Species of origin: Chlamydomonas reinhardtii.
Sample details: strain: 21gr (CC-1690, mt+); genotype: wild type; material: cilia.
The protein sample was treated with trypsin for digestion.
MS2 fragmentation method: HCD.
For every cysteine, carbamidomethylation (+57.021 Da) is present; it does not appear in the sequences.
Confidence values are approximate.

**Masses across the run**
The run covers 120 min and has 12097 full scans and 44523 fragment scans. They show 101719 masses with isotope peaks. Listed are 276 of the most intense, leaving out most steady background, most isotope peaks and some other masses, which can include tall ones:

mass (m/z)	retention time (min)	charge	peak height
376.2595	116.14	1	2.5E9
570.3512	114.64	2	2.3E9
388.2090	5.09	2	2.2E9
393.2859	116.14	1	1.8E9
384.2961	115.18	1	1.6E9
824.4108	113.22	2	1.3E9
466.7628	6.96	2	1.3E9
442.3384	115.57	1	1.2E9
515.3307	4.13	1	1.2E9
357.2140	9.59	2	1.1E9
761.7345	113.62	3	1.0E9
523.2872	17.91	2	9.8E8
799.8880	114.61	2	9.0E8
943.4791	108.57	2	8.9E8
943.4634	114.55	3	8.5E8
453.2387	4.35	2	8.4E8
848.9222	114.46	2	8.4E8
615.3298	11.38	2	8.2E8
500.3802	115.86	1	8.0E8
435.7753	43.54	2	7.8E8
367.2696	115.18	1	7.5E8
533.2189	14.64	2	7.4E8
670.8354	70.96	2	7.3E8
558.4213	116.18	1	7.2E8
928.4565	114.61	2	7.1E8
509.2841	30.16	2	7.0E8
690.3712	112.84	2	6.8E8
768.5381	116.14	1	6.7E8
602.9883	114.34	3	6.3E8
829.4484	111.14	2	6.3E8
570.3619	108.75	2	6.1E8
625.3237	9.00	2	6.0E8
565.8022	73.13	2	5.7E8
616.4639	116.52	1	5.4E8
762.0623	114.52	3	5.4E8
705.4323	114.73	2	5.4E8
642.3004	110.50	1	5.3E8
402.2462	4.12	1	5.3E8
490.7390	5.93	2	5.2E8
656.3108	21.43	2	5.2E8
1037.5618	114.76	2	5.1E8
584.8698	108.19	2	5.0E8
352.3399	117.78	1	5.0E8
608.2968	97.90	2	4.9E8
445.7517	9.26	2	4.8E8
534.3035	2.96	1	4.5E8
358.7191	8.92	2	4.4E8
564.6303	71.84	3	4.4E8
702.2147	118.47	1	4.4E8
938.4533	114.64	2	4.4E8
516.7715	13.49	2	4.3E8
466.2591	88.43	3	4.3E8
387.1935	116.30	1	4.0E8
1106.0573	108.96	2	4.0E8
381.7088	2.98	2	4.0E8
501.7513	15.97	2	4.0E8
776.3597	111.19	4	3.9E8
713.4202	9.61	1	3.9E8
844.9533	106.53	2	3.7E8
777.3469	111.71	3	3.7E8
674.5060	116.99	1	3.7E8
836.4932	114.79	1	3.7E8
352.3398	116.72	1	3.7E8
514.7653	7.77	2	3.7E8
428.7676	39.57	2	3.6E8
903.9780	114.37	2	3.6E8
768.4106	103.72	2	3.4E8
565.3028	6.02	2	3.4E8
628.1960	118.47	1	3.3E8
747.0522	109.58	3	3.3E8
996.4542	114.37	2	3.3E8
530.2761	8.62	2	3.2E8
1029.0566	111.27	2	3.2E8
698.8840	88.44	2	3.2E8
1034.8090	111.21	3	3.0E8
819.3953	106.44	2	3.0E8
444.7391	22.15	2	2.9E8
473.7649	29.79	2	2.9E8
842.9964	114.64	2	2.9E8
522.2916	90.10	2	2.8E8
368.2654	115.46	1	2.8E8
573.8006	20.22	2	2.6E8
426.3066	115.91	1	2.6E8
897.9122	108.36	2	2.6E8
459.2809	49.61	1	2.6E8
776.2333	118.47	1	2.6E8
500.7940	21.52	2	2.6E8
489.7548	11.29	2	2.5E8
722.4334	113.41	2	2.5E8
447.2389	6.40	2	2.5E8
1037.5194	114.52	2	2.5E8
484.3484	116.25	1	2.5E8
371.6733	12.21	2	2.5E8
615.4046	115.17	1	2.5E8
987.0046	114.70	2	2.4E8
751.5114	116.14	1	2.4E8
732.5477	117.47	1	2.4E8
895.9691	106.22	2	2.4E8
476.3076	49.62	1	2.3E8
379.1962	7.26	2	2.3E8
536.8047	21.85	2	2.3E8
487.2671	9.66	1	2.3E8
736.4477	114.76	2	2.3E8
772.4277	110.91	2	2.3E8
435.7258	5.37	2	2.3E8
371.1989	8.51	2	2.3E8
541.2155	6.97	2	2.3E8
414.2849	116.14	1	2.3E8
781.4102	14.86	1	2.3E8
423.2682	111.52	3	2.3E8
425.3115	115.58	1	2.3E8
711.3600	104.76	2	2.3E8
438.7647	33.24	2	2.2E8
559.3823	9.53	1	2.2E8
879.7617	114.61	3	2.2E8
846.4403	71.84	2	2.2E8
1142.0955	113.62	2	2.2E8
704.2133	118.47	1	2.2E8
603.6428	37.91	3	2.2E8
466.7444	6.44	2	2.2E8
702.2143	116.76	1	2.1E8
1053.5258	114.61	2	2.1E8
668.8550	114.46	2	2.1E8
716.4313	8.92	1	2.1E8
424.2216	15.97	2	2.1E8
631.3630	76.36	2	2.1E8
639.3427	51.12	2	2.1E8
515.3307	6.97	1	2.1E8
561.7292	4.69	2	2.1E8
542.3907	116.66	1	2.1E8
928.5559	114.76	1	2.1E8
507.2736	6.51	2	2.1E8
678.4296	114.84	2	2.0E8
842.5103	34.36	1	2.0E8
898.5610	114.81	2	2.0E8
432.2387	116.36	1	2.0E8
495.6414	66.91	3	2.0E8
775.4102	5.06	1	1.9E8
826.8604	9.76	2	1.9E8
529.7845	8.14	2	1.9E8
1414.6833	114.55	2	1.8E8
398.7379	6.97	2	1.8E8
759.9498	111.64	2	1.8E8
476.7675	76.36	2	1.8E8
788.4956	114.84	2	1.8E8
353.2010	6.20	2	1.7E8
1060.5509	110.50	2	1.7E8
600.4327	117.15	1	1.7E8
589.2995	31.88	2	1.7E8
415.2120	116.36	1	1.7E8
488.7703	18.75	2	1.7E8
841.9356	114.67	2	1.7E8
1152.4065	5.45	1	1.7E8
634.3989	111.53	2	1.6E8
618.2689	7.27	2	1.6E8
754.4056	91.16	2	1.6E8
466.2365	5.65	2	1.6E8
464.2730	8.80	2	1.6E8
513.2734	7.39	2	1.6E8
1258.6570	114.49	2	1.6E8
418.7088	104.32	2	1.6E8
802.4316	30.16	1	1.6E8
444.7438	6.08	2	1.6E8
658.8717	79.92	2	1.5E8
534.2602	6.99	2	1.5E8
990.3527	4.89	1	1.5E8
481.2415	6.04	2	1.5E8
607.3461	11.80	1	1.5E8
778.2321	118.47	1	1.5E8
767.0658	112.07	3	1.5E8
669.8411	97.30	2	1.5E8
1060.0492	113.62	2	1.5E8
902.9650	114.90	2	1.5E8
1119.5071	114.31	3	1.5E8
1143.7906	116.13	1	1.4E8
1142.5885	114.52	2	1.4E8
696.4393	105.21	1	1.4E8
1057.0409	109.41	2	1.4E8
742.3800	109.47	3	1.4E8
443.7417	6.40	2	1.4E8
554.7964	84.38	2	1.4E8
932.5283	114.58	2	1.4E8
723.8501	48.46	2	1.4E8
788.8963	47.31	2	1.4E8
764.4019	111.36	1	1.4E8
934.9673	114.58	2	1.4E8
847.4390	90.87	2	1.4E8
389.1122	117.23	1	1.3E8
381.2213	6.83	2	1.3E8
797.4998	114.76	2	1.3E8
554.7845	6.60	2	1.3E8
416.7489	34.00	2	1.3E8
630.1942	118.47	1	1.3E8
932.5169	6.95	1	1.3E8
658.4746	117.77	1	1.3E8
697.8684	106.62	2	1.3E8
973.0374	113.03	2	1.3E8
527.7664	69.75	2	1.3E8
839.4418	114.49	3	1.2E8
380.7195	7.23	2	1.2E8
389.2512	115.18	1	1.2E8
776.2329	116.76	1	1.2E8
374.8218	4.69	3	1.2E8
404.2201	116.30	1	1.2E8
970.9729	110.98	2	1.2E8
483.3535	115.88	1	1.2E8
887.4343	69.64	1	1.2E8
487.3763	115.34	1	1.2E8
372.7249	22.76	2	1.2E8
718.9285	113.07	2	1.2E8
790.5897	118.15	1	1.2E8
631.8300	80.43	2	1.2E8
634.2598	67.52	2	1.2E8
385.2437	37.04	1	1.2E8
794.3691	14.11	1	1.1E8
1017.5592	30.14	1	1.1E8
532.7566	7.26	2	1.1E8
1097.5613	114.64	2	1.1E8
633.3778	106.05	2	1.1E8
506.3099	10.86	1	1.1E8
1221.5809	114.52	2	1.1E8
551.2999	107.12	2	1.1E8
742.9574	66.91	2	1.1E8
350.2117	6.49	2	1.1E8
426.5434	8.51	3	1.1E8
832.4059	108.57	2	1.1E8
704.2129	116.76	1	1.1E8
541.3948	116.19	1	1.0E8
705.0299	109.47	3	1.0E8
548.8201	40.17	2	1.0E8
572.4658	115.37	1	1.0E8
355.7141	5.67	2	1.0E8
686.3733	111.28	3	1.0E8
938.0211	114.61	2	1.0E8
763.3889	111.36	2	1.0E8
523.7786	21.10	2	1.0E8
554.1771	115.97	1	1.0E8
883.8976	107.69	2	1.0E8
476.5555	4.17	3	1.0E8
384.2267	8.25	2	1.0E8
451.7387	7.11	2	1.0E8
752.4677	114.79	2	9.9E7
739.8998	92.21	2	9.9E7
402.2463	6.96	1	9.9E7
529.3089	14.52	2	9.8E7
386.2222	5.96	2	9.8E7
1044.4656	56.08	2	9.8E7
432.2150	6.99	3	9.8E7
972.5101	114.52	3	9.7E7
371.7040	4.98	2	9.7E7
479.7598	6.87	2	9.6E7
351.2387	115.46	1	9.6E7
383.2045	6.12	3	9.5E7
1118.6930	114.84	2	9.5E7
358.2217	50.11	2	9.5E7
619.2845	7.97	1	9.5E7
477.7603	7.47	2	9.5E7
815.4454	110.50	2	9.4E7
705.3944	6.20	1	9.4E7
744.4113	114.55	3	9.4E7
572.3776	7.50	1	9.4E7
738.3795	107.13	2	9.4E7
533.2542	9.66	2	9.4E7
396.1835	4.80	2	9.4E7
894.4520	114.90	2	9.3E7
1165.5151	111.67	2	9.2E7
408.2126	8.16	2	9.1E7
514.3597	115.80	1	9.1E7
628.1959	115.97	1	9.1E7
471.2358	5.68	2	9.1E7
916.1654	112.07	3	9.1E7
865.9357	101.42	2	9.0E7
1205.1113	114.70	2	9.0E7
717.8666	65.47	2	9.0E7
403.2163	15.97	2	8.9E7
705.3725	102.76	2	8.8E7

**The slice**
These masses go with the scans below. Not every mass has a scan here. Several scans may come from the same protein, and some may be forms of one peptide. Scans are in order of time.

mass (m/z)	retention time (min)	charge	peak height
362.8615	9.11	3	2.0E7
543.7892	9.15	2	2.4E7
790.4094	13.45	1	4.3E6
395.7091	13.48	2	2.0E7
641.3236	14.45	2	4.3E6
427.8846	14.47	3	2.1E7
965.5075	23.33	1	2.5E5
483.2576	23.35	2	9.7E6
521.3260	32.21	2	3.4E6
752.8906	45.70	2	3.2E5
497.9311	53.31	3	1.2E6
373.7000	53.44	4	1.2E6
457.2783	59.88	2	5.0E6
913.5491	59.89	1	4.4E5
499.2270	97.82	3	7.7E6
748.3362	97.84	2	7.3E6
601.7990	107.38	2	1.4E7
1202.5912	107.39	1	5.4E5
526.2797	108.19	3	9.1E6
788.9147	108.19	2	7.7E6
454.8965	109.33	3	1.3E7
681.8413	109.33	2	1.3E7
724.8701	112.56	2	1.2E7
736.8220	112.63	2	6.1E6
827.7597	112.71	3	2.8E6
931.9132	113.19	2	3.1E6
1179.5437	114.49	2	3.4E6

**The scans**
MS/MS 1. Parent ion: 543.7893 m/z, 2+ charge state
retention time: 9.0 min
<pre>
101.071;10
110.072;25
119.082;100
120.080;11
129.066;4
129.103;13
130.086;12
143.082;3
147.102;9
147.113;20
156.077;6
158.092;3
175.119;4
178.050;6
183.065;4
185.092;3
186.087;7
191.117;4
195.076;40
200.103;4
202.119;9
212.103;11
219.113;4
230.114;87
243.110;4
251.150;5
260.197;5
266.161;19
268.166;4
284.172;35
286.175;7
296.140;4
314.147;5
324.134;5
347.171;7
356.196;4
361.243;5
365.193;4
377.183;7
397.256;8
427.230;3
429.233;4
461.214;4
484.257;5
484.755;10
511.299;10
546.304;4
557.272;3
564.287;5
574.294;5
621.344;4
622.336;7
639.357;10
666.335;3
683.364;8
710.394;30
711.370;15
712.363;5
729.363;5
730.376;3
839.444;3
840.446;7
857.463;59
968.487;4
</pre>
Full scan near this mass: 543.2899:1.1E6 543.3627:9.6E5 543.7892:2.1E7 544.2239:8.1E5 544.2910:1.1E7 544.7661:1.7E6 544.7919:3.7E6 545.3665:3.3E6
Identified fragments: 147.11 = y1 +K; 284.17 = y2 +H; 397.26 = y3 +L; 511.30 = y4 +N; 639.36 = y5 +Q; 710.39 = y6 +A; 857.46 = y7 +F; 429.23 = y7(2+); 230.11 = b2 +TQ; 377.18 = b3 +F; 129.10 = y1-H2O; 130.09 = y1-NH3; 266.16 = y2-H2O; 622.34 = y5-NH3; 968.49 = y8-NH3; 484.76 = y8-NH3(2+); 212.10 = b2-H2O; 202.12 = a2; 191.12 = int(FA-CO); 200.10 = int(AQ); 219.11 = int(FA); 243.11 = int(QN); 251.15 = int(LH); 314.15 = int(AQN); 347.17 = int(QFA); 356.20 = int(QNL); 365.19 = int(NLH); 427.23 = int(AQNL); 461.21 = int(FAQN); 101.07 = imm. Q; 110.07 = imm. H; 120.08 = imm. F
Putative IDs:
1) TQFAQNLHK, 99%
Protein: Dynein gamma chain, flagellar outer arm (ODA2, Q39575)

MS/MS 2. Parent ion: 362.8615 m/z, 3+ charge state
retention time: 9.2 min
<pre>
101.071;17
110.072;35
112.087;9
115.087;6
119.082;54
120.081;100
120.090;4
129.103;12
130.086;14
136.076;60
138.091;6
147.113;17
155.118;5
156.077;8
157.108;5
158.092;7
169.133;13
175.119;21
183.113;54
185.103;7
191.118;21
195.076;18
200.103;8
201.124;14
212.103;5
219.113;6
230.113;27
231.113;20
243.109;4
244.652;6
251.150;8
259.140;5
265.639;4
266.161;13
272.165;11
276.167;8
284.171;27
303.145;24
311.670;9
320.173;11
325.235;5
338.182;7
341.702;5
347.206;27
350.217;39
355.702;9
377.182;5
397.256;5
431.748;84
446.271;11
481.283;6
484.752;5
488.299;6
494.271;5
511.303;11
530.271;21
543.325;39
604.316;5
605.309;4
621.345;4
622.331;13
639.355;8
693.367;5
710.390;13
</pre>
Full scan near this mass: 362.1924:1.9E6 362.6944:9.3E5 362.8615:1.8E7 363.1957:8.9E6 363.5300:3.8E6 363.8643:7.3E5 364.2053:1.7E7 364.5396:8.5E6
The same neutral mass as scan 1, in a different charge state and at about the same time. Recurring here: that scan's b2, b3, y1, y2, y3, y4, y5 and y6.
Identified fragments: 147.11 = y1 +K; 284.17 = y2 +H; 397.26 = y3 +L; 511.30 = y4 +N; 639.36 = y5 +Q; 710.39 = y6 +A; 355.70 = y6(2+); 230.11 = b2 +TQ; 377.18 = b3 +F; 129.10 = y1-H2O; 130.09 = y1-NH3; 266.16 = y2-H2O; 494.27 = y4-NH3; 622.33 = y5-NH3; 311.67 = y5-NH3(2+); 693.37 = y6-NH3; 484.75 = y8-NH3(2+); 212.10 = b2-H2O; 101.07 = imm. Q; 110.07 = imm. H; 120.08 = imm. F
Putative IDs:
1) TQFAQNLHK, 99%
Protein: Dynein gamma chain, flagellar outer arm (ODA2, Q39575)

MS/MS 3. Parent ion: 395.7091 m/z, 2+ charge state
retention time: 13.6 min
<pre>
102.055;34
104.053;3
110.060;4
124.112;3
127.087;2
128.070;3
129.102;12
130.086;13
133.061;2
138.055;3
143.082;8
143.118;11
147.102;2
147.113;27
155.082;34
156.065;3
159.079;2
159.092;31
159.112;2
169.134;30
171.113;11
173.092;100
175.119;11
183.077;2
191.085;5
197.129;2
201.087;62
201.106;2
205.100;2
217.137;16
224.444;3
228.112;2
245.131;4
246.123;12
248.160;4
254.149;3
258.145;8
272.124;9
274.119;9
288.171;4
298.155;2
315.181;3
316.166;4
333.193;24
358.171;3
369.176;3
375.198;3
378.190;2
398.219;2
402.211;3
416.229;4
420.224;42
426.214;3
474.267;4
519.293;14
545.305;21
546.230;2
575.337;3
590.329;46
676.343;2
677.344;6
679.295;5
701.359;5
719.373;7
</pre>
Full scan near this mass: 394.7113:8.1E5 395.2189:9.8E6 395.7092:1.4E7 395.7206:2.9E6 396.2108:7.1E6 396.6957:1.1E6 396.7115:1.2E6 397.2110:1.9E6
Identified fragments: 147.11 = y1 +K; 333.19 = y2 +W; 420.22 = y3 +S; 519.29 = y4 +V; 590.33 = y5 +A; 719.37 = y6 +E; 201.09 = b2 +AE; 272.12 = b3 +A; 129.10 = y1-H2O; 130.09 = y1-NH3; 315.18 = y2-H2O; 316.17 = y2-NH3; 402.21 = y3-H2O; 701.36 = y6-H2O; 183.08 = b2-H2O; 173.09 = a2; 143.12 = int(AV-CO); 171.11 = int(AV); 246.12 = int(SW-CO); 258.15 = int(AVS); 274.12 = int(SW); 102.06 = imm. E; 159.09 = imm. W
Putative IDs:
1) AEAVSWK, 99%
Protein: Dynein gamma chain, flagellar outer arm (ODA2, Q39575)
Probable second peptide in the scan: LMAVAER/2 at m/z 395.22, with 175.12 = y1; 245.13 = b2; 375.20 = y3; 474.27 = y4; 545.31 = y5; 676.34 = y6

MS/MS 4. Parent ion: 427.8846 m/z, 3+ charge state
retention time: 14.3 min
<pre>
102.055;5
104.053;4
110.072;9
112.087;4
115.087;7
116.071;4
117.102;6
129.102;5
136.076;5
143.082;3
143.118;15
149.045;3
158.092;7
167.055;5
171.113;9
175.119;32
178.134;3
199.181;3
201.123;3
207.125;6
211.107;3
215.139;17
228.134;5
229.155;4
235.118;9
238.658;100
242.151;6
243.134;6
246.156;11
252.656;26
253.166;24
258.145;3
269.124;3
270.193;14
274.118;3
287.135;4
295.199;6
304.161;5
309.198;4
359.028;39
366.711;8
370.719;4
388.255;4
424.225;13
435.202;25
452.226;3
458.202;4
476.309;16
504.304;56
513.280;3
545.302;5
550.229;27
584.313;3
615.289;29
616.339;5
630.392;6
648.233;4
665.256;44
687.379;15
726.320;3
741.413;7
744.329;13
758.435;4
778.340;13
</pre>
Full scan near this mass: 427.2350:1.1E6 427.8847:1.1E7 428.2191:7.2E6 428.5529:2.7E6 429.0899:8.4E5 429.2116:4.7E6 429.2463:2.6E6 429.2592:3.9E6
Identified fragments: 175.12 = y1 +R; 304.16 = y2 +E; 435.20 = y3 +M; 550.23 = y4 +D; 665.26 = y5 +D; 778.34 = y6 +L; 458.20 = y7(2+) +H; 270.19 = b2 +LR; 504.30 = b4 +PH; 252.66 = b4(2+); 309.20 = b5(2+) +L; 366.71 = b6(2+) +D; 424.23 = b7(2+) +D; 158.09 = y1-NH3; 287.14 = y2-NH3; 648.23 = y5-NH3; 253.17 = b2-NH3; 476.31 = a4; 207.13 = int(PH-CO); 235.12 = int(PH); 102.06 = imm. E; 104.05 = imm. M; 110.07 = imm. H; 112.09 = imm. R-NH3
Putative IDs:
1) LRPHLDDMER, 99%
Protein: Dynein gamma chain, flagellar outer arm (ODA2, Q39575)

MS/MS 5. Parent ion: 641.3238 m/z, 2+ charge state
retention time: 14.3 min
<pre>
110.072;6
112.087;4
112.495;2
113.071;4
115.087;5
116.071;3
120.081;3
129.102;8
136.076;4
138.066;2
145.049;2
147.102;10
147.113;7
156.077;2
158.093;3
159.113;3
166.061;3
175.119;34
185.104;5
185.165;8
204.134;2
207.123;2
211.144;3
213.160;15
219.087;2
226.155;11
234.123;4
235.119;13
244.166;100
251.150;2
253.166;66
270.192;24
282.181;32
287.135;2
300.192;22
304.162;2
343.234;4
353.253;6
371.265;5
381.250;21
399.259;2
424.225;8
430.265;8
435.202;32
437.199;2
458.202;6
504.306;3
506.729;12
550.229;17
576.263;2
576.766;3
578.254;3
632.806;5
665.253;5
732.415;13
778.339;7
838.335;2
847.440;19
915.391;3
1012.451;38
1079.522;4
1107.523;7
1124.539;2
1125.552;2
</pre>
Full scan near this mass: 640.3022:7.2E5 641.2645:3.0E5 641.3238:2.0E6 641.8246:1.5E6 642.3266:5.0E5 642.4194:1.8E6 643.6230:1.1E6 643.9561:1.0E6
Same neutral mass as scan 4, in a different charge state and at about the same time. The peaks in common include that scan's b7(2+), y1, y2, y3, y4, y5, y6 and y7(2+).
Identified fragments: 175.12 = y1 +R; 304.16 = y2 +E; 435.20 = y3 +M; 550.23 = y4 +D; 665.25 = y5 +D; 778.34 = y6 +L; 915.39 = y7 +H; 458.20 = y7(2+); 1012.45 = y8 +P; 506.73 = y8(2+); 270.19 = b2 +LR; 504.31 = b4 +PH; 732.42 = b6 +LD; 847.44 = b7 +D; 424.23 = b7(2+); 1107.52 = b9 +ME; 158.09 = y1-NH3; 287.14 = y2-NH3; 576.26 = y9-NH3(2+); 253.17 = b2-NH3; 300.19 = b5-H2O(2+); 632.81 = parent-NH3(2+); 207.12 = int(PH-CO); 235.12 = int(PH); 251.15 = int(HL); 578.25 = int(PHLDD); 110.07 = imm. H; 112.09 = imm. R-NH3; 576.77 = y9-NH3(2+)+i
Putative IDs:
1) LRPHLDDMER, 99%
Protein: Dynein gamma chain, flagellar outer arm (ODA2, Q39575)

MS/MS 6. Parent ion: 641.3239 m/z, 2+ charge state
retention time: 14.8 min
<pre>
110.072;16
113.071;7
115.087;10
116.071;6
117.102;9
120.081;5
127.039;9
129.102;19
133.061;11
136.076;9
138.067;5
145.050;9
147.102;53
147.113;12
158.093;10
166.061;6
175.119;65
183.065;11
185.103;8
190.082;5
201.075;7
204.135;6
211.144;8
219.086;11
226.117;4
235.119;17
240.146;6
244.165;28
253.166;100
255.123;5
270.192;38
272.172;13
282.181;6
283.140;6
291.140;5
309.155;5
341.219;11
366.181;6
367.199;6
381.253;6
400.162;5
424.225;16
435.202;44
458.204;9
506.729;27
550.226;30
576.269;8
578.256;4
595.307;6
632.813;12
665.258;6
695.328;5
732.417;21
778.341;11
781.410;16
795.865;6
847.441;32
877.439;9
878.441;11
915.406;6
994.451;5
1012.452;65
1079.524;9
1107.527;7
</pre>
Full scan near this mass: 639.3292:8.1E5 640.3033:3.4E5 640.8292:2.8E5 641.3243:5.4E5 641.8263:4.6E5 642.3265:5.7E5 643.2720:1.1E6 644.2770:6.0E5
Same precursor as scan 5. Recurring here: scan 5's y3, y4, y5, y6, y7, y7(2+), y8 and y8(2+).
Identified fragments: 175.12 = y1 +R; 435.20 = y3 +ME; 550.23 = y4 +D; 665.26 = y5 +D; 778.34 = y6 +L; 915.41 = y7 +H; 458.20 = y7(2+); 1012.45 = y8 +P; 506.73 = y8(2+); 270.19 = b2 +LR; 732.42 = b6; 847.44 = b7 +D; 424.23 = b7(2+); 1107.53 = b9 +ME; 158.09 = y1-NH3; 994.45 = y8-H2O; 576.27 = y9-NH3(2+); 253.17 = b2-NH3; 1079.52 = a9; 632.81 = parent-NH3(2+); 235.12 = int(PH); 366.18 = int(HLD); 578.26 = int(PHLDD); 110.07 = imm. H
Putative IDs:
1) LRPHLDDMER, 99%
Protein: Dynein gamma chain, flagellar outer arm (ODA2, Q39575)

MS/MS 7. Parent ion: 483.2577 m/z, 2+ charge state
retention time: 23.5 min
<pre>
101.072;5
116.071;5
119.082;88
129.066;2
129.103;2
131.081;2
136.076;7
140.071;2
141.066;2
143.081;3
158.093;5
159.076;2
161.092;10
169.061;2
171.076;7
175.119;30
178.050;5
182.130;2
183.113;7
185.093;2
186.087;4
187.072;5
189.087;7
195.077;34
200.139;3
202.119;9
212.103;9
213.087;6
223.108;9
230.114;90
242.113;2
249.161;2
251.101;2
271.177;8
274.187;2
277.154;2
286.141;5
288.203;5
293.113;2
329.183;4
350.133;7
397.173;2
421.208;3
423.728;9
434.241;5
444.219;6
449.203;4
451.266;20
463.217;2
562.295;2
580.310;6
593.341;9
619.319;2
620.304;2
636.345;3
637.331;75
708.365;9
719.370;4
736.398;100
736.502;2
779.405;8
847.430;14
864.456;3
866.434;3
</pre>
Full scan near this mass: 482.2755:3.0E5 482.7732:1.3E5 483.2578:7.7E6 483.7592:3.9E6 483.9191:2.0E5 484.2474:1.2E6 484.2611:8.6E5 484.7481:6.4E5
Identified fragments: 175.12 = y1 +R; 288.20 = y2 +I; 451.27 = y3 +Y; 580.31 = y4 +E; 637.33 = y5 +G; 736.40 = y6 +V; 864.46 = y7 +Q; 230.11 = b2 +TQ; 329.18 = b3 +V; 158.09 = y1-NH3; 271.18 = y2-NH3; 434.24 = y3-NH3; 562.30 = y4-H2O; 619.32 = y5-H2O; 620.30 = y5-NH3; 719.37 = y6-NH3; 847.43 = y7-NH3; 423.73 = y7-H2O(2+); 212.10 = b2-H2O; 213.09 = b2-NH3; 202.12 = a2; 159.08 = int(GE-CO); 169.06 = int(GE-H2O); 187.07 = int(GE); 249.16 = int(YI-CO); 277.15 = int(YI); 286.14 = int(VGE); 293.11 = int(EY); 350.13 = int(GEY); 449.20 = int(VGEY); 463.22 = int(GEYI); 101.07 = imm. Q; 136.08 = imm. Y
Putative IDs:
1) TQVGEYIR, 99%
Protein: Dynein gamma chain, flagellar outer arm (ODA2, Q39575)

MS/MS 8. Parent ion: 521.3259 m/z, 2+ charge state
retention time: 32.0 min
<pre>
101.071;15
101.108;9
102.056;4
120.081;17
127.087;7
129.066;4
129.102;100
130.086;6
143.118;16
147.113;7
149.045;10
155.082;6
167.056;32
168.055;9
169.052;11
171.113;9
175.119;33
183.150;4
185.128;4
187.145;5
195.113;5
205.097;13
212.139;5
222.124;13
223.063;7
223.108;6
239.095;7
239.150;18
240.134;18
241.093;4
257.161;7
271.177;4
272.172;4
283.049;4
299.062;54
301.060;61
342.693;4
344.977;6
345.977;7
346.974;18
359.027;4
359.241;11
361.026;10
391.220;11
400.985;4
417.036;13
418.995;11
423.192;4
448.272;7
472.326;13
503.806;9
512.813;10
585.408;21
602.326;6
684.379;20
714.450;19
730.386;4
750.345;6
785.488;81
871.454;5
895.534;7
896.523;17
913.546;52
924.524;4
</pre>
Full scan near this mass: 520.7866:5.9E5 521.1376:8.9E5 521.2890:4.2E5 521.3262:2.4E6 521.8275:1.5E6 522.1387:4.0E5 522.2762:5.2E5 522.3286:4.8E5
Identified fragments: 175.12 = y1 +R; 359.24 = y3 +AI; 472.33 = y4 +L; 585.41 = y5 +L; 714.45 = y6 +E; 785.49 = y7 +A; 913.55 = y8 +Q; 257.16 = b2 +KQ; 271.18 = y2-NH3; 895.53 = y8-H2O; 896.52 = y8-NH3; 448.27 = y8-H2O(2+); 239.15 = b2-H2O; 240.13 = b2-NH3; 101.11 = a1; 512.81 = parent-NH3(2+); 101.07 = imm. Q; 102.06 = imm. E
Putative IDs:
1) KQAELLAIR, 99%
Protein: Dynein gamma chain, flagellar outer arm (ODA2, Q39575)

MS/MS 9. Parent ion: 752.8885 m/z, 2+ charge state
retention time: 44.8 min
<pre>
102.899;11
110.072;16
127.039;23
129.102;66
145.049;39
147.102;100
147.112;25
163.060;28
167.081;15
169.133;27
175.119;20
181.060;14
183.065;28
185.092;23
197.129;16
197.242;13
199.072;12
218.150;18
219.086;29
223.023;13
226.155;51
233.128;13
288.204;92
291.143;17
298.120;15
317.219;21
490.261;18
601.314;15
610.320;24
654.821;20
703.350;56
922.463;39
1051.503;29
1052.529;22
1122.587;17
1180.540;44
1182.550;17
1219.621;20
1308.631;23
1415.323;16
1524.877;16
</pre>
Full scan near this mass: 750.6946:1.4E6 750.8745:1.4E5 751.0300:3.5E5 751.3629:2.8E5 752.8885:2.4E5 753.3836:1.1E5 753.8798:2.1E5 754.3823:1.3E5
Identified fragments: 175.12 = y1 +R; 288.20 = y2 +L; 490.26 = y4 +SD; 922.46 = y8; 1051.50 = y9 +E; 1180.54 = y10 +E; 1308.63 = y11 +K; 654.82 = y11(2+); 703.35 = y12(2+) +P; 197.13 = b2 +VP; 169.13 = a2
Putative IDs:
1) VPKEETTMVSDLR, 99%
Protein: Dynein gamma chain, flagellar outer arm (ODA2, Q39575)

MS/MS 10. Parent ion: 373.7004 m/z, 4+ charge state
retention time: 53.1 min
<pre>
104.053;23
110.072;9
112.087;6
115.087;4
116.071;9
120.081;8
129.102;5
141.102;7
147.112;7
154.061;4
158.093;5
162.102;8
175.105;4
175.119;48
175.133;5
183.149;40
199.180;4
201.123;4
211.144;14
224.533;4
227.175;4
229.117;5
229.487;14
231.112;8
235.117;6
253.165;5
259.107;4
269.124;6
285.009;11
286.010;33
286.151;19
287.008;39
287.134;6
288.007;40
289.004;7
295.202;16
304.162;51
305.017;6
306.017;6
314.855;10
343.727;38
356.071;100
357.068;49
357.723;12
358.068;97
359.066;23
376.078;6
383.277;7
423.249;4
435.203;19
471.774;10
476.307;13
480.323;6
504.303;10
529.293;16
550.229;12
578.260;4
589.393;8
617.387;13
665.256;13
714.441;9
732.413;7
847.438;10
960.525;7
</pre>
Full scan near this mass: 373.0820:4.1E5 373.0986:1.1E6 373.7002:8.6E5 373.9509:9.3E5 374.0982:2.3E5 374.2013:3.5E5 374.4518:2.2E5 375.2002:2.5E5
Compared with scan 6, the neutral mass is about 210.14 Da heavier. The peaks in common include scan 6's y1, y3, y4 and y5. Moved by the same mass, divided by the ion's charge: that scan's b7(2+) to 529.29 (b9(2+) here).
Identified fragments: 175.12 = y1 +R; 304.16 = y2 +E; 435.20 = y3 +M; 550.23 = y4 +D; 665.26 = y5 +D; 211.14 = b2 +PL; 714.44 = b6; 357.72 = b6(2+); 314.86 = b8(3+) +LD; 529.29 = b9(2+) +D; 158.09 = y1-NH3; 286.15 = y2-H2O; 287.13 = y2-NH3; 183.15 = a2; 383.28 = int(LLR); 504.30 = int(LRPH); 578.26 = int(PHLDD); 104.05 = imm. M; 110.07 = imm. H; 112.09 = imm. R-NH3
Putative IDs:
1) PLLRPHLDDMER, 99%
Protein: Dynein gamma chain, flagellar outer arm (ODA2, Q39575)

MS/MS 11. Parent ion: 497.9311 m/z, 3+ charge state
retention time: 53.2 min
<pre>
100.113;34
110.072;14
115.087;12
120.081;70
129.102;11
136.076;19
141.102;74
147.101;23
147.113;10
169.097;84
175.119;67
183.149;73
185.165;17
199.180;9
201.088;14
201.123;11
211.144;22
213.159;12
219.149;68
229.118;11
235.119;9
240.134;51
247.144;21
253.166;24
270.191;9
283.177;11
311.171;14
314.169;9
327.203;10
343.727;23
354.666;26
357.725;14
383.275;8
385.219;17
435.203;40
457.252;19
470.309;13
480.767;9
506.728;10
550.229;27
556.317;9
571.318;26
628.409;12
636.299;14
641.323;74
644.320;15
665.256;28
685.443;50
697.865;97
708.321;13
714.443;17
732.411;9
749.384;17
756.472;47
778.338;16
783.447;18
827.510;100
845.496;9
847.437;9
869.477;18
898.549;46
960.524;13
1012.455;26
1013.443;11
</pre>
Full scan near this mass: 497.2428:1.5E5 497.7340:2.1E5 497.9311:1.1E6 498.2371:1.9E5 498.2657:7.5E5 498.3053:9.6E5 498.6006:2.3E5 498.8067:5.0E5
Same neutral mass as scan 10, in a different charge state and at about the same time. Recurring here: that scan's b2, b6, b6(2+), y1, y3, y4 and y5.
Identified fragments: 175.12 = y1 +R; 435.20 = y3 +ME; 550.23 = y4 +D; 665.26 = y5 +D; 778.34 = y6 +L; 1012.46 = y8 +PH; 506.73 = y8(2+); 641.32 = y10(2+) +LR; 697.87 = y11(2+) +L; 211.14 = b2 +PL; 714.44 = b6; 357.73 = b6(2+); 183.15 = a2; 383.28 = int(LLR); 110.07 = imm. H
Putative IDs:
1) PLLRPHLDDMER, 99%
Protein: Dynein gamma chain, flagellar outer arm (ODA2, Q39575)

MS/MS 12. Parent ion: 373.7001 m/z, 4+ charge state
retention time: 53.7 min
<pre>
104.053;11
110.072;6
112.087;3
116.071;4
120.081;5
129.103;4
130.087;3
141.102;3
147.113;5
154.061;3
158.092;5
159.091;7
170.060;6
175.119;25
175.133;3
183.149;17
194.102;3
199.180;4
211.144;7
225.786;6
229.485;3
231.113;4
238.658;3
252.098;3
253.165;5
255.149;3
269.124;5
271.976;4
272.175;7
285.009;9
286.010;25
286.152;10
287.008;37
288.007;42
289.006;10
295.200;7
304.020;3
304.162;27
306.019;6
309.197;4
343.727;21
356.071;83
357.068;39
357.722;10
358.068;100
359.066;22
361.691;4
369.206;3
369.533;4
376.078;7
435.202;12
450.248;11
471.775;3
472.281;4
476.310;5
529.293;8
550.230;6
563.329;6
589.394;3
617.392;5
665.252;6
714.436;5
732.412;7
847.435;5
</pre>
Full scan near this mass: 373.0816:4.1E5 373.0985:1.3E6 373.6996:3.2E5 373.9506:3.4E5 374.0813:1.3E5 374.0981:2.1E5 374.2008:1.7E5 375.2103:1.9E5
The same neutral mass as scan 11, in a different charge state and at about the same time. Shared peaks include that scan's b2, b6, b6(2+), y1, y3, y4 and y5.
Identified fragments: 175.12 = y1 +R; 304.16 = y2 +E; 435.20 = y3 +M; 550.23 = y4 +D; 665.25 = y5 +D; 211.14 = b2 +PL; 714.44 = b6; 357.72 = b6(2+); 471.78 = b8(2+) +LD; 529.29 = b9(2+) +D; 158.09 = y1-NH3; 286.15 = y2-H2O; 183.15 = a2; 104.05 = imm. M; 110.07 = imm. H; 112.09 = imm. R-NH3; 472.28 = b8(2+)+i
Putative IDs:
1) PLLRPHLDDMER, 99%
Protein: Dynein gamma chain, flagellar outer arm (ODA2, Q39575)

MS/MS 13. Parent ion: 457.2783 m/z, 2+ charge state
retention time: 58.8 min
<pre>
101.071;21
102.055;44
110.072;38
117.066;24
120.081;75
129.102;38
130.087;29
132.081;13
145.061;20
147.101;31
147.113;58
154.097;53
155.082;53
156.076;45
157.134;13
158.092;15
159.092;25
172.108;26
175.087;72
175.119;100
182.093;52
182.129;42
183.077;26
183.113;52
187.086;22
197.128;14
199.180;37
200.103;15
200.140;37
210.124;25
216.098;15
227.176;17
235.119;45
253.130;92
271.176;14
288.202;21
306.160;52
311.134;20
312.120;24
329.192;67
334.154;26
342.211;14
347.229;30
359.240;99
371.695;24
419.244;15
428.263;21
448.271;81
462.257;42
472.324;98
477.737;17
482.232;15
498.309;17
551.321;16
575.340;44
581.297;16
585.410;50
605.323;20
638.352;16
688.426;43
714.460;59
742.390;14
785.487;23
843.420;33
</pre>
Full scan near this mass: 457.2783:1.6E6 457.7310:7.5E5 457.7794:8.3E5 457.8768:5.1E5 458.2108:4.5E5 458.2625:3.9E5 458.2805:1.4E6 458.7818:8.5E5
Against scan 8, the neutral mass is about 128.10 Da lighter. The peaks in common include scan 8's y1, y3, y4, y5 and y7.
Identified fragments: 175.12 = y1 +R; 288.20 = y2 +I; 359.24 = y3 +A; 472.32 = y4 +L; 585.41 = y5 +L; 785.49 = y7 +AE; 200.10 = b2 +QA; 158.09 = y1-NH3; 271.18 = y2-NH3; 342.21 = y3-NH3; 182.09 = b2-H2O; 183.08 = b2-NH3; 311.13 = b3-H2O; 312.12 = b3-NH3; 101.07 = a1; 172.11 = a2; 448.27 = parent-H2O(2+); 102.06 = imm. E
Putative IDs:
1) QAELLAIR, 99%
Protein: Dynein gamma chain, flagellar outer arm (ODA2, Q39575)

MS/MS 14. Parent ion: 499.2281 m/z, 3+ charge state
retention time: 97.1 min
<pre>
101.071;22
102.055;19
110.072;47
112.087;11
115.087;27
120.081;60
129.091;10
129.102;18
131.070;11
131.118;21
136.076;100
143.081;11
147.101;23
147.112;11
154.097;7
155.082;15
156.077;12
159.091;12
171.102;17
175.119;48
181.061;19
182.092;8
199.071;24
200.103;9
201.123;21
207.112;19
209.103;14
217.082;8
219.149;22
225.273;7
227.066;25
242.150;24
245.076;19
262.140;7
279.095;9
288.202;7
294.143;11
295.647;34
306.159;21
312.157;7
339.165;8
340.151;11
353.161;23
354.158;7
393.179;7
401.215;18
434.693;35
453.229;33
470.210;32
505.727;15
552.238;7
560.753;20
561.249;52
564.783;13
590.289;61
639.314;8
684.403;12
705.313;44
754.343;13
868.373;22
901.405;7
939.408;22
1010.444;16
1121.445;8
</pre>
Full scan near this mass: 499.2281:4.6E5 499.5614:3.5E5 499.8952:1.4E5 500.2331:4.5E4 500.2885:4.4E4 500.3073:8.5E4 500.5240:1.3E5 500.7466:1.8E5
Identified fragments: 175.12 = y1 +R; 306.16 = y2 +M; 453.23 = y3 +F; 590.29 = y4 +H; 295.65 = y4(2+); 705.31 = y5 +D; 353.16 = y5(2+); 868.37 = y6 +Y; 434.69 = y6(2+); 939.41 = y7 +A; 470.21 = y7(2+); 1010.44 = y8 +A; 505.73 = y8(2+); 245.08 = b2 +ED; 560.75 = y9-H2O(2+); 561.25 = y9-NH3(2+); 227.07 = b2-H2O; 340.15 = b3-H2O; 102.06 = a1; 217.08 = a2; 115.09 = int(AA-CO); 143.08 = int(AA); 200.10 = int(QA); 242.15 = int(LQ); 279.10 = int(YD); 101.07 = imm. Q; 110.07 = imm. H; 112.09 = imm. R-NH3; 120.08 = imm. F; 136.08 = imm. Y
Putative IDs:
1) EDLQAAYDHFMR, 99%
Protein: Dynein gamma chain, flagellar outer arm (ODA2, Q39575)

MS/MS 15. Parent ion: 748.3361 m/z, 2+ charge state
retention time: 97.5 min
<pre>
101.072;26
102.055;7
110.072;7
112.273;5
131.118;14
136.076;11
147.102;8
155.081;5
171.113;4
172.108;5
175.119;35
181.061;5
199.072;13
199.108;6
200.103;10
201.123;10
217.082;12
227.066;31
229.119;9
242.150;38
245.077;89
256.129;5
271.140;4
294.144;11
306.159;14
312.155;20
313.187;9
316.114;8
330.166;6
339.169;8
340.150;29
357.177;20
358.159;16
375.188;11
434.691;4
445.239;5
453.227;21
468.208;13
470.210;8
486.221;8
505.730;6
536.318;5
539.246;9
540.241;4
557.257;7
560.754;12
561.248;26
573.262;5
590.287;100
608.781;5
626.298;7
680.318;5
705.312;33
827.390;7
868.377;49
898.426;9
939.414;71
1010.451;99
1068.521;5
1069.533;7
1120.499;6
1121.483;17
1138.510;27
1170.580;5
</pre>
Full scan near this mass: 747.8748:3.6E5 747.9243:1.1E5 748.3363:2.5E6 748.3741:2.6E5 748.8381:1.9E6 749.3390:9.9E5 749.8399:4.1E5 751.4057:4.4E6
Same neutral mass as scan 14, in a different charge state and at about the same time. The peaks in common include that scan's y4, y5, y6, y6(2+), y7, y7(2+), y8 and y8(2+).
Identified fragments: 175.12 = y1 +R; 306.16 = y2 +M; 453.23 = y3 +F; 590.29 = y4 +H; 705.31 = y5 +D; 868.38 = y6 +Y; 434.69 = y6(2+); 939.41 = y7 +A; 470.21 = y7(2+); 1010.45 = y8 +A; 505.73 = y8(2+); 1138.51 = y9 +Q; 626.30 = y10(2+) +L; 245.08 = b2 +ED; 358.16 = b3 +L; 486.22 = b4 +Q; 557.26 = b5 +A; 573.26 = y4-NH3; 1120.50 = y9-H2O; 1121.48 = y9-NH3; 560.75 = y9-H2O(2+); 561.25 = y9-NH3(2+); 227.07 = b2-H2O; 340.15 = b3-H2O; 468.21 = b4-H2O; 539.25 = b5-H2O; 102.06 = a1; 217.08 = a2; 330.17 = a3; 172.11 = int(QA-CO); 200.10 = int(QA); 201.12 = int(DL-CO); 229.12 = int(DL); 242.15 = int(LQ); 271.14 = int(QAA); 313.19 = int(LQA); 357.18 = int(DLQ); 101.07 = imm. Q; 110.07 = imm. H; 136.08 = imm. Y
Putative IDs:
1) EDLQAAYDHFMR, 99%
Protein: Dynein gamma chain, flagellar outer arm (ODA2, Q39575)

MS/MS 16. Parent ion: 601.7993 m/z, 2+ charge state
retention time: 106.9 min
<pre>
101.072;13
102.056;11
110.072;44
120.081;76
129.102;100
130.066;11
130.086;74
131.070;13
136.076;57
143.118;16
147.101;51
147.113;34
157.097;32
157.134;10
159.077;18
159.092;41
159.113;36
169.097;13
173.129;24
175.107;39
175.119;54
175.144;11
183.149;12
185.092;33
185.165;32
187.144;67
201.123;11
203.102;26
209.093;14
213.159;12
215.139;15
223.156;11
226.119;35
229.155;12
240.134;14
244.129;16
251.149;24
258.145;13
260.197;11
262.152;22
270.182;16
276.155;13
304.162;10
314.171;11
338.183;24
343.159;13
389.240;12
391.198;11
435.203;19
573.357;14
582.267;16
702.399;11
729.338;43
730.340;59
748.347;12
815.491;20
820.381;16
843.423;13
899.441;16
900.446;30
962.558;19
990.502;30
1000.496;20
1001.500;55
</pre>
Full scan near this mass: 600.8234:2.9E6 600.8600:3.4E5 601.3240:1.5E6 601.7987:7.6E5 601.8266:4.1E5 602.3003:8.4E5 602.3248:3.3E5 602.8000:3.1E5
Identified fragments: 175.12 = y1 +R; 304.16 = y2 +E; 435.20 = y3 +M; 582.27 = y4 +F; 729.34 = y5 +F; 1000.50 = y8 +TGI; 203.10 = b2 +TT; 899.44 = b8; 185.09 = b2-H2O; 343.16 = b4-H2O; 175.11 = a2; 276.16 = a3; 102.06 = imm. E; 120.08 = imm. F
Putative IDs:
1) TTTGIFFMER, 99%
Protein: Dynein gamma chain, flagellar outer arm (ODA2, Q39575)

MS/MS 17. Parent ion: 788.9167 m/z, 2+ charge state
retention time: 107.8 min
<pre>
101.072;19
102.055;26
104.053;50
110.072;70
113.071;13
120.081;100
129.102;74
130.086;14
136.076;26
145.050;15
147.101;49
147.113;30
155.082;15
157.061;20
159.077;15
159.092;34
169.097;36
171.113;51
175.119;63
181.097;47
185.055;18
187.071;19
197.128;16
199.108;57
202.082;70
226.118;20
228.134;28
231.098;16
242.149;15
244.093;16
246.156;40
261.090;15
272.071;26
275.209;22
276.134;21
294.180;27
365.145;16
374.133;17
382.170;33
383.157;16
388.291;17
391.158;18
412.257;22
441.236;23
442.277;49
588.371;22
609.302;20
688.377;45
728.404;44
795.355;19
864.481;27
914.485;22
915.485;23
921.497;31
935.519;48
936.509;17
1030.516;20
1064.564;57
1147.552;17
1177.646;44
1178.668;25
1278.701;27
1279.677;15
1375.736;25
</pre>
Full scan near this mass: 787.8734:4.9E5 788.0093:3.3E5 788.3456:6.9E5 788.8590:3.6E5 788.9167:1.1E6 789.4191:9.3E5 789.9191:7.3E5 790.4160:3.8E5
Identified fragments: 147.11 = y1 +K; 275.21 = y2 +K; 388.29 = y3 +L; 588.37 = y5 +AE; 864.48 = y7 +FE; 935.52 = y8 +A; 1064.56 = y9 +E; 1177.65 = y10 +L; 1278.70 = y11 +T; 1375.74 = y12 +P; 688.38 = y12(2+); 202.08 = b2 +SN; 129.10 = y1-H2O; 130.09 = y1-NH3; 185.06 = b2-NH3; 382.17 = b4-H2O; 383.16 = b4-NH3; 441.24 = int(PTLE); 102.06 = imm. E; 120.08 = imm. F
Putative IDs:
1) SNPTLEAFEAELKK, 99%
Protein: Dynein gamma chain, flagellar outer arm (ODA2, Q39575)

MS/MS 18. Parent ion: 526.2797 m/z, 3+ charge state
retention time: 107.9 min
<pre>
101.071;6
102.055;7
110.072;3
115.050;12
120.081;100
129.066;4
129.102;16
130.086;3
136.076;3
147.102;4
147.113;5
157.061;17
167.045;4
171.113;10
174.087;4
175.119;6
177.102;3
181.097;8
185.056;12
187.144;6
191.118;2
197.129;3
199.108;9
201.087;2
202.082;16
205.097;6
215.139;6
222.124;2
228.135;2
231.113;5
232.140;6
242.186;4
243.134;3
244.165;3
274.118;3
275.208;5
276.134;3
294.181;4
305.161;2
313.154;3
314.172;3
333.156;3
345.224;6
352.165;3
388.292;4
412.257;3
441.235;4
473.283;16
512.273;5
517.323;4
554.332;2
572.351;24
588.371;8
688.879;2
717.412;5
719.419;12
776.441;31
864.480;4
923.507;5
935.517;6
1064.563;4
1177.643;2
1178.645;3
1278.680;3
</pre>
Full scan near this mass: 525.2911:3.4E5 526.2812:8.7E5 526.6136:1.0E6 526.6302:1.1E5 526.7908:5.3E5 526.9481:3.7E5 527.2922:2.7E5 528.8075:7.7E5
Same neutral mass as scan 17, at another charge and at about the same time. Shared peaks include that scan's y1, y2, y3, y5, y7, y8, y9 and y10.
Identified fragments: 147.11 = y1 +K; 275.21 = y2 +K; 388.29 = y3 +L; 588.37 = y5 +AE; 717.41 = y6 +E; 864.48 = y7 +F; 935.52 = y8 +A; 1064.56 = y9 +E; 1177.64 = y10 +L; 202.08 = b2 +SN; 129.10 = y1-H2O; 130.09 = y1-NH3; 185.06 = b2-NH3; 174.09 = a2; 314.17 = int(LEA); 441.24 = int(PTLE); 512.27 = int(PTLEA); 102.06 = imm. E; 120.08 = imm. F; 1178.65 = y10+i
Putative IDs:
1) SNPTLEAFEAELKK, 99%
Protein: Dynein gamma chain, flagellar outer arm (ODA2, Q39575)

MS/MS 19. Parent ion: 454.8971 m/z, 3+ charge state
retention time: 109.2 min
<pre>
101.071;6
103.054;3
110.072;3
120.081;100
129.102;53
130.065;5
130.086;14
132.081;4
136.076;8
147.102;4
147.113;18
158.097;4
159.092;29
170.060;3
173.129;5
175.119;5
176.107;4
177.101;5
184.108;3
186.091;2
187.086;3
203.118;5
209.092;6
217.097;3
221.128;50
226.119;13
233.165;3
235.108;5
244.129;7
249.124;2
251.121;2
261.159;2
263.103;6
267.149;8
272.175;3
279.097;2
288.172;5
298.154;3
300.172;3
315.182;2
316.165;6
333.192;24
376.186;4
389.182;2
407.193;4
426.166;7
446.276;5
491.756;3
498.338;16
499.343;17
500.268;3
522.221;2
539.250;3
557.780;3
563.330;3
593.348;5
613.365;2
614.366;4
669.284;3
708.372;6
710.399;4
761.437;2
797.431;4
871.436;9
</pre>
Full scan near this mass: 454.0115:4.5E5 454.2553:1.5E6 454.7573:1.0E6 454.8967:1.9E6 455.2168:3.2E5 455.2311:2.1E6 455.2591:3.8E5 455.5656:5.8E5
Identified fragments: 147.11 = y1 +K; 333.19 = y2 +W; 446.28 = y3 +L; 593.35 = y4 +F; 708.37 = y5 +D; 871.44 = y6 +Y; 500.27 = y7(2+) +K; 557.78 = y8(2+) +D; 249.12 = b2 +TF; 129.10 = y1-H2O; 130.09 = y1-NH3; 315.18 = y2-H2O; 316.17 = y2-NH3; 491.76 = y7-NH3(2+); 221.13 = a2; 233.17 = int(FL-CO); 235.11 = int(FD-CO); 244.13 = int(DK); 261.16 = int(FL); 263.10 = int(FD); 272.18 = int(LW-CO); 279.10 = int(YD); 300.17 = int(LW); 376.19 = int(DFL); 407.19 = int(DKY); 426.17 = int(YDF); 522.22 = int(DKYD); 539.25 = int(YDFL); 120.08 = imm. F; 136.08 = imm. Y; 159.09 = imm. W
Putative IDs:
1) TFDKYDFLWK, 99%
Protein: Dynein gamma chain, flagellar outer arm (ODA2, Q39575)

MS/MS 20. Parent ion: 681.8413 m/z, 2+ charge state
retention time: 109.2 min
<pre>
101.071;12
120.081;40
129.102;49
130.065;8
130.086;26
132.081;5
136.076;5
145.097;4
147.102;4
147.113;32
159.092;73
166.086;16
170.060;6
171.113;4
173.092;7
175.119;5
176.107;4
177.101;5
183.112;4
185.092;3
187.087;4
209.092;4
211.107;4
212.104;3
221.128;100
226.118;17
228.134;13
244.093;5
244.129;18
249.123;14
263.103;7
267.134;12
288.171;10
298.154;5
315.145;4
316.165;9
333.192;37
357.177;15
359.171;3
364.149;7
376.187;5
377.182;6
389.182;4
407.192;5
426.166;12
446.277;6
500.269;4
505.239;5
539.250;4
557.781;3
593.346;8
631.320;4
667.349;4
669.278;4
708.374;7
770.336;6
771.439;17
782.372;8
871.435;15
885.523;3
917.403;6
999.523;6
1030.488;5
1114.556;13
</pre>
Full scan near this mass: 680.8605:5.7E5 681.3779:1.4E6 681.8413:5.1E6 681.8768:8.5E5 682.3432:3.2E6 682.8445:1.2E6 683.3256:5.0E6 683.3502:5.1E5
The same neutral mass as scan 19, at another charge and at about the same time. Recurring here: scan 19's y1, y2, y3, y4, y5, y6, y7(2+) and y8(2+).
Identified fragments: 147.11 = y1 +K; 333.19 = y2 +W; 446.28 = y3 +L; 593.35 = y4 +F; 708.37 = y5 +D; 871.44 = y6 +Y; 999.52 = y7 +K; 500.27 = y7(2+); 1114.56 = y8 +D; 557.78 = y8(2+); 631.32 = y9(2+) +F; 249.12 = b2 +TF; 364.15 = b3 +D; 770.34 = b6 +KYD; 917.40 = b7 +F; 1030.49 = b8 +L; 129.10 = y1-H2O; 130.09 = y1-NH3; 316.17 = y2-NH3; 221.13 = a2; 244.13 = int(DK); 263.10 = int(FD); 376.19 = int(DFL); 407.19 = int(DKY); 426.17 = int(YDF); 539.25 = int(YDFL); 120.08 = imm. F; 136.08 = imm. Y; 159.09 = imm. W
Putative IDs:
1) TFDKYDFLWK, 99%
Protein: Dynein gamma chain, flagellar outer arm (ODA2, Q39575)

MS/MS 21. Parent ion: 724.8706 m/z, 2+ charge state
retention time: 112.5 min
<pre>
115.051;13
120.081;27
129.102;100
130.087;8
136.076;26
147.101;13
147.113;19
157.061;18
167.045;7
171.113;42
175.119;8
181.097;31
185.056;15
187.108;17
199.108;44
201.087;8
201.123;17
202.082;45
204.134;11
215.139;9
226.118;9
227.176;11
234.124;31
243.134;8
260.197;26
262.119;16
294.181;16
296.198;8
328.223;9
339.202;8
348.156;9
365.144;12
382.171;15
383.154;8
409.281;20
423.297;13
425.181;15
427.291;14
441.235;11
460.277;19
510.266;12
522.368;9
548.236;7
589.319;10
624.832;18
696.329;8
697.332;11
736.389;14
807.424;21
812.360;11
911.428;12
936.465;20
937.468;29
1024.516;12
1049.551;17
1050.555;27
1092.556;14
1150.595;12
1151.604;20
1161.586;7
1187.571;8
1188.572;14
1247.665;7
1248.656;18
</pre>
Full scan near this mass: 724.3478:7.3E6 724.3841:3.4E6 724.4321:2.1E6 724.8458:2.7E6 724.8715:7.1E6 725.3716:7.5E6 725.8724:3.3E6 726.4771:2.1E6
Against scan 18, this peptide measures about 128.09 Da lighter. The peaks in common include that scan's b2 and y1. Shifted by that mass: that scan's y3 to 260.20 (y2 here), y5 to 460.28 (y4 here), y6 to 589.32 (y5 here), y7 to 736.39 (y6 here), y8 to 807.42 (y7 here).
Identified fragments: 147.11 = y1 +K; 260.20 = y2 +L; 460.28 = y4 +AE; 589.32 = y5 +E; 736.39 = y6 +F; 807.42 = y7 +A; 936.47 = y8 +E; 1049.55 = y9 +L; 1150.60 = y10 +T; 202.08 = b2 +SN; 129.10 = y1-H2O; 130.09 = y1-NH3; 185.06 = b2-NH3; 382.17 = b4-H2O; 383.15 = b4-NH3; 348.16 = int(EAF); 441.24 = int(PTLE); 120.08 = imm. F
Putative IDs:
1) SNPTLEAFEAELK, 99%
Protein: Dynein gamma chain, flagellar outer arm (ODA2, Q39575)

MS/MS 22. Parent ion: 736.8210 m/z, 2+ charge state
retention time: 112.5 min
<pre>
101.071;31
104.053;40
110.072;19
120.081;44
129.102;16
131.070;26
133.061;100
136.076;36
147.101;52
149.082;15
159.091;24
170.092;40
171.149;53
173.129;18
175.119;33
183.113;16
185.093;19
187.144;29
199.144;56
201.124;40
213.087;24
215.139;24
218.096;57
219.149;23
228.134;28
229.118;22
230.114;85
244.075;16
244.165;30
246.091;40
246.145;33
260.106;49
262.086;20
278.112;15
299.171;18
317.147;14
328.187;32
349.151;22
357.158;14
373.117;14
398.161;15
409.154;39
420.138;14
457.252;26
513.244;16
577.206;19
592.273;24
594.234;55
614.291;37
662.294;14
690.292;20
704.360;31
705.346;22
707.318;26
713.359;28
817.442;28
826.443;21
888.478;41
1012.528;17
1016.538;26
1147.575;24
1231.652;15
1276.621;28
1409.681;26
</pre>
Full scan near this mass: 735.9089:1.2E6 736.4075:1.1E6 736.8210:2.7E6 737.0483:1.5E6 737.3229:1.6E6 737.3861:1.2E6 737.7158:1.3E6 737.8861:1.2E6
Identified fragments: 133.06 = y1 +N; 246.15 = y2 +L; 246.09 = b2 +NM; 409.15 = b3 +Y; 594.23 = b5 +NA; 707.32 = b6 +I; 228.13 = y2-H2O; 229.12 = y2-NH3; 577.21 = b5-NH3; 690.29 = b6-NH3; 218.10 = a2; 299.17 = int(NAI); 349.15 = int(YNA); 420.14 = int(MQC); 101.07 = imm. Q; 104.05 = imm. M; 136.08 = imm. Y
Putative IDs:
1) NMYNAIMQCTLN, 99%
Protein: Dynein gamma chain, flagellar outer arm (ODA2, Q39575)

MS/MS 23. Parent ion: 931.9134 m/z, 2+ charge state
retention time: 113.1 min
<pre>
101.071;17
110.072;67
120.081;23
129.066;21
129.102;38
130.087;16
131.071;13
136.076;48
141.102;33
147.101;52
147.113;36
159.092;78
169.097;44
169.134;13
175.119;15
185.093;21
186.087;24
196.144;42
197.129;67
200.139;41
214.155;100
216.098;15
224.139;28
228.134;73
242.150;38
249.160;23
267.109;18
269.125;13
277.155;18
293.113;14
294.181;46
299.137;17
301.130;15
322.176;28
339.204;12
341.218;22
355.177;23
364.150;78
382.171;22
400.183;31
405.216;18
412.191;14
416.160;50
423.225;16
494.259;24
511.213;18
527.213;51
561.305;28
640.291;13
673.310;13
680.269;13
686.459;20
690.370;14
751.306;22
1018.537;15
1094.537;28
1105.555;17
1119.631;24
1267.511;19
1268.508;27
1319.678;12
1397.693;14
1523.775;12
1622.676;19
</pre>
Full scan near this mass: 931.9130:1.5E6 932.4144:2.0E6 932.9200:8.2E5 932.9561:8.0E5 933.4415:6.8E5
Identified fragments: 416.16 = y3 +HEM; 680.27 = y5 +TY; 751.31 = y6 +A; 1267.51 = y11; 242.15 = b2 +QL; 339.20 = b3 +P; 224.14 = b2-H2O; 322.18 = b3-NH3; 101.07 = a1; 214.16 = a2; 355.18 = int(PAW); 400.18 = int(DNVA); 110.07 = imm. H; 136.08 = imm. Y; 159.09 = imm. W; 1268.51 = y11+i
Putative IDs:
1) QLPAWGMDNVATYHEM, 80%
Protein: Dynein gamma chain, flagellar outer arm (ODA2, Q39575), if the peptide is right

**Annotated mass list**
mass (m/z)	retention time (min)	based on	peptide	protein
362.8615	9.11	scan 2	TQFAQNLHK	ODA2
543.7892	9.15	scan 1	TQFAQNLHK	ODA2
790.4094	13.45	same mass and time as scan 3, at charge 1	AEAVSWK	ODA2
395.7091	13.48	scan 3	AEAVSWK	ODA2
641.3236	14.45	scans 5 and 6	LRPHLDDMER	ODA2
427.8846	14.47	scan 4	LRPHLDDMER	ODA2
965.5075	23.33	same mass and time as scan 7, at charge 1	TQVGEYIR	ODA2
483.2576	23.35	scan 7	TQVGEYIR	ODA2
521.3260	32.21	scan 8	KQAELLAIR	ODA2
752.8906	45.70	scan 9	VPKEETTMVSDLR	ODA2
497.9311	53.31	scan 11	PLLRPHLDDMER	ODA2
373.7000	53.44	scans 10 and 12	PLLRPHLDDMER	ODA2
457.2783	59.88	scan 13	QAELLAIR	ODA2
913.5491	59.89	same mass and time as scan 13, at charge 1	QAELLAIR	ODA2
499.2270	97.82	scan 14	EDLQAAYDHFMR	ODA2
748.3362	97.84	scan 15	EDLQAAYDHFMR	ODA2
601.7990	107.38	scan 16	TTTGIFFMER	ODA2
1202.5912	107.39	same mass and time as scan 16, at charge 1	TTTGIFFMER	ODA2
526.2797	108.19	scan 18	SNPTLEAFEAELKK	ODA2
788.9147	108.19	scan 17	SNPTLEAFEAELKK	ODA2
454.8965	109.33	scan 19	TFDKYDFLWK	ODA2
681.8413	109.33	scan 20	TFDKYDFLWK	ODA2
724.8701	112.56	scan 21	SNPTLEAFEAELK	ODA2
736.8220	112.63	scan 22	NMYNAIMQCTLN	ODA2
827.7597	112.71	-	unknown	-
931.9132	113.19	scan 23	QLPAWGMDNVATYHEM (uncertain)	ODA2, if the peptide is right
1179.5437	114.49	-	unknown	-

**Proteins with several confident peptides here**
- Scans 1, 2, 3, 4, 5, 6, 7, 8, 9, 10, 11, 12, 13, 14, 15, 16, 17, 18, 19, 20, 21 and 22: 14 peptides of Dynein gamma chain, flagellar outer arm (ODA2, Q39575). These scans cover residues 721-732, 812-820, 862-873, 886-895, 973-1016, 1049-1064 and 1131-1143 of its 4485 residues. Scan 23 may belong here too.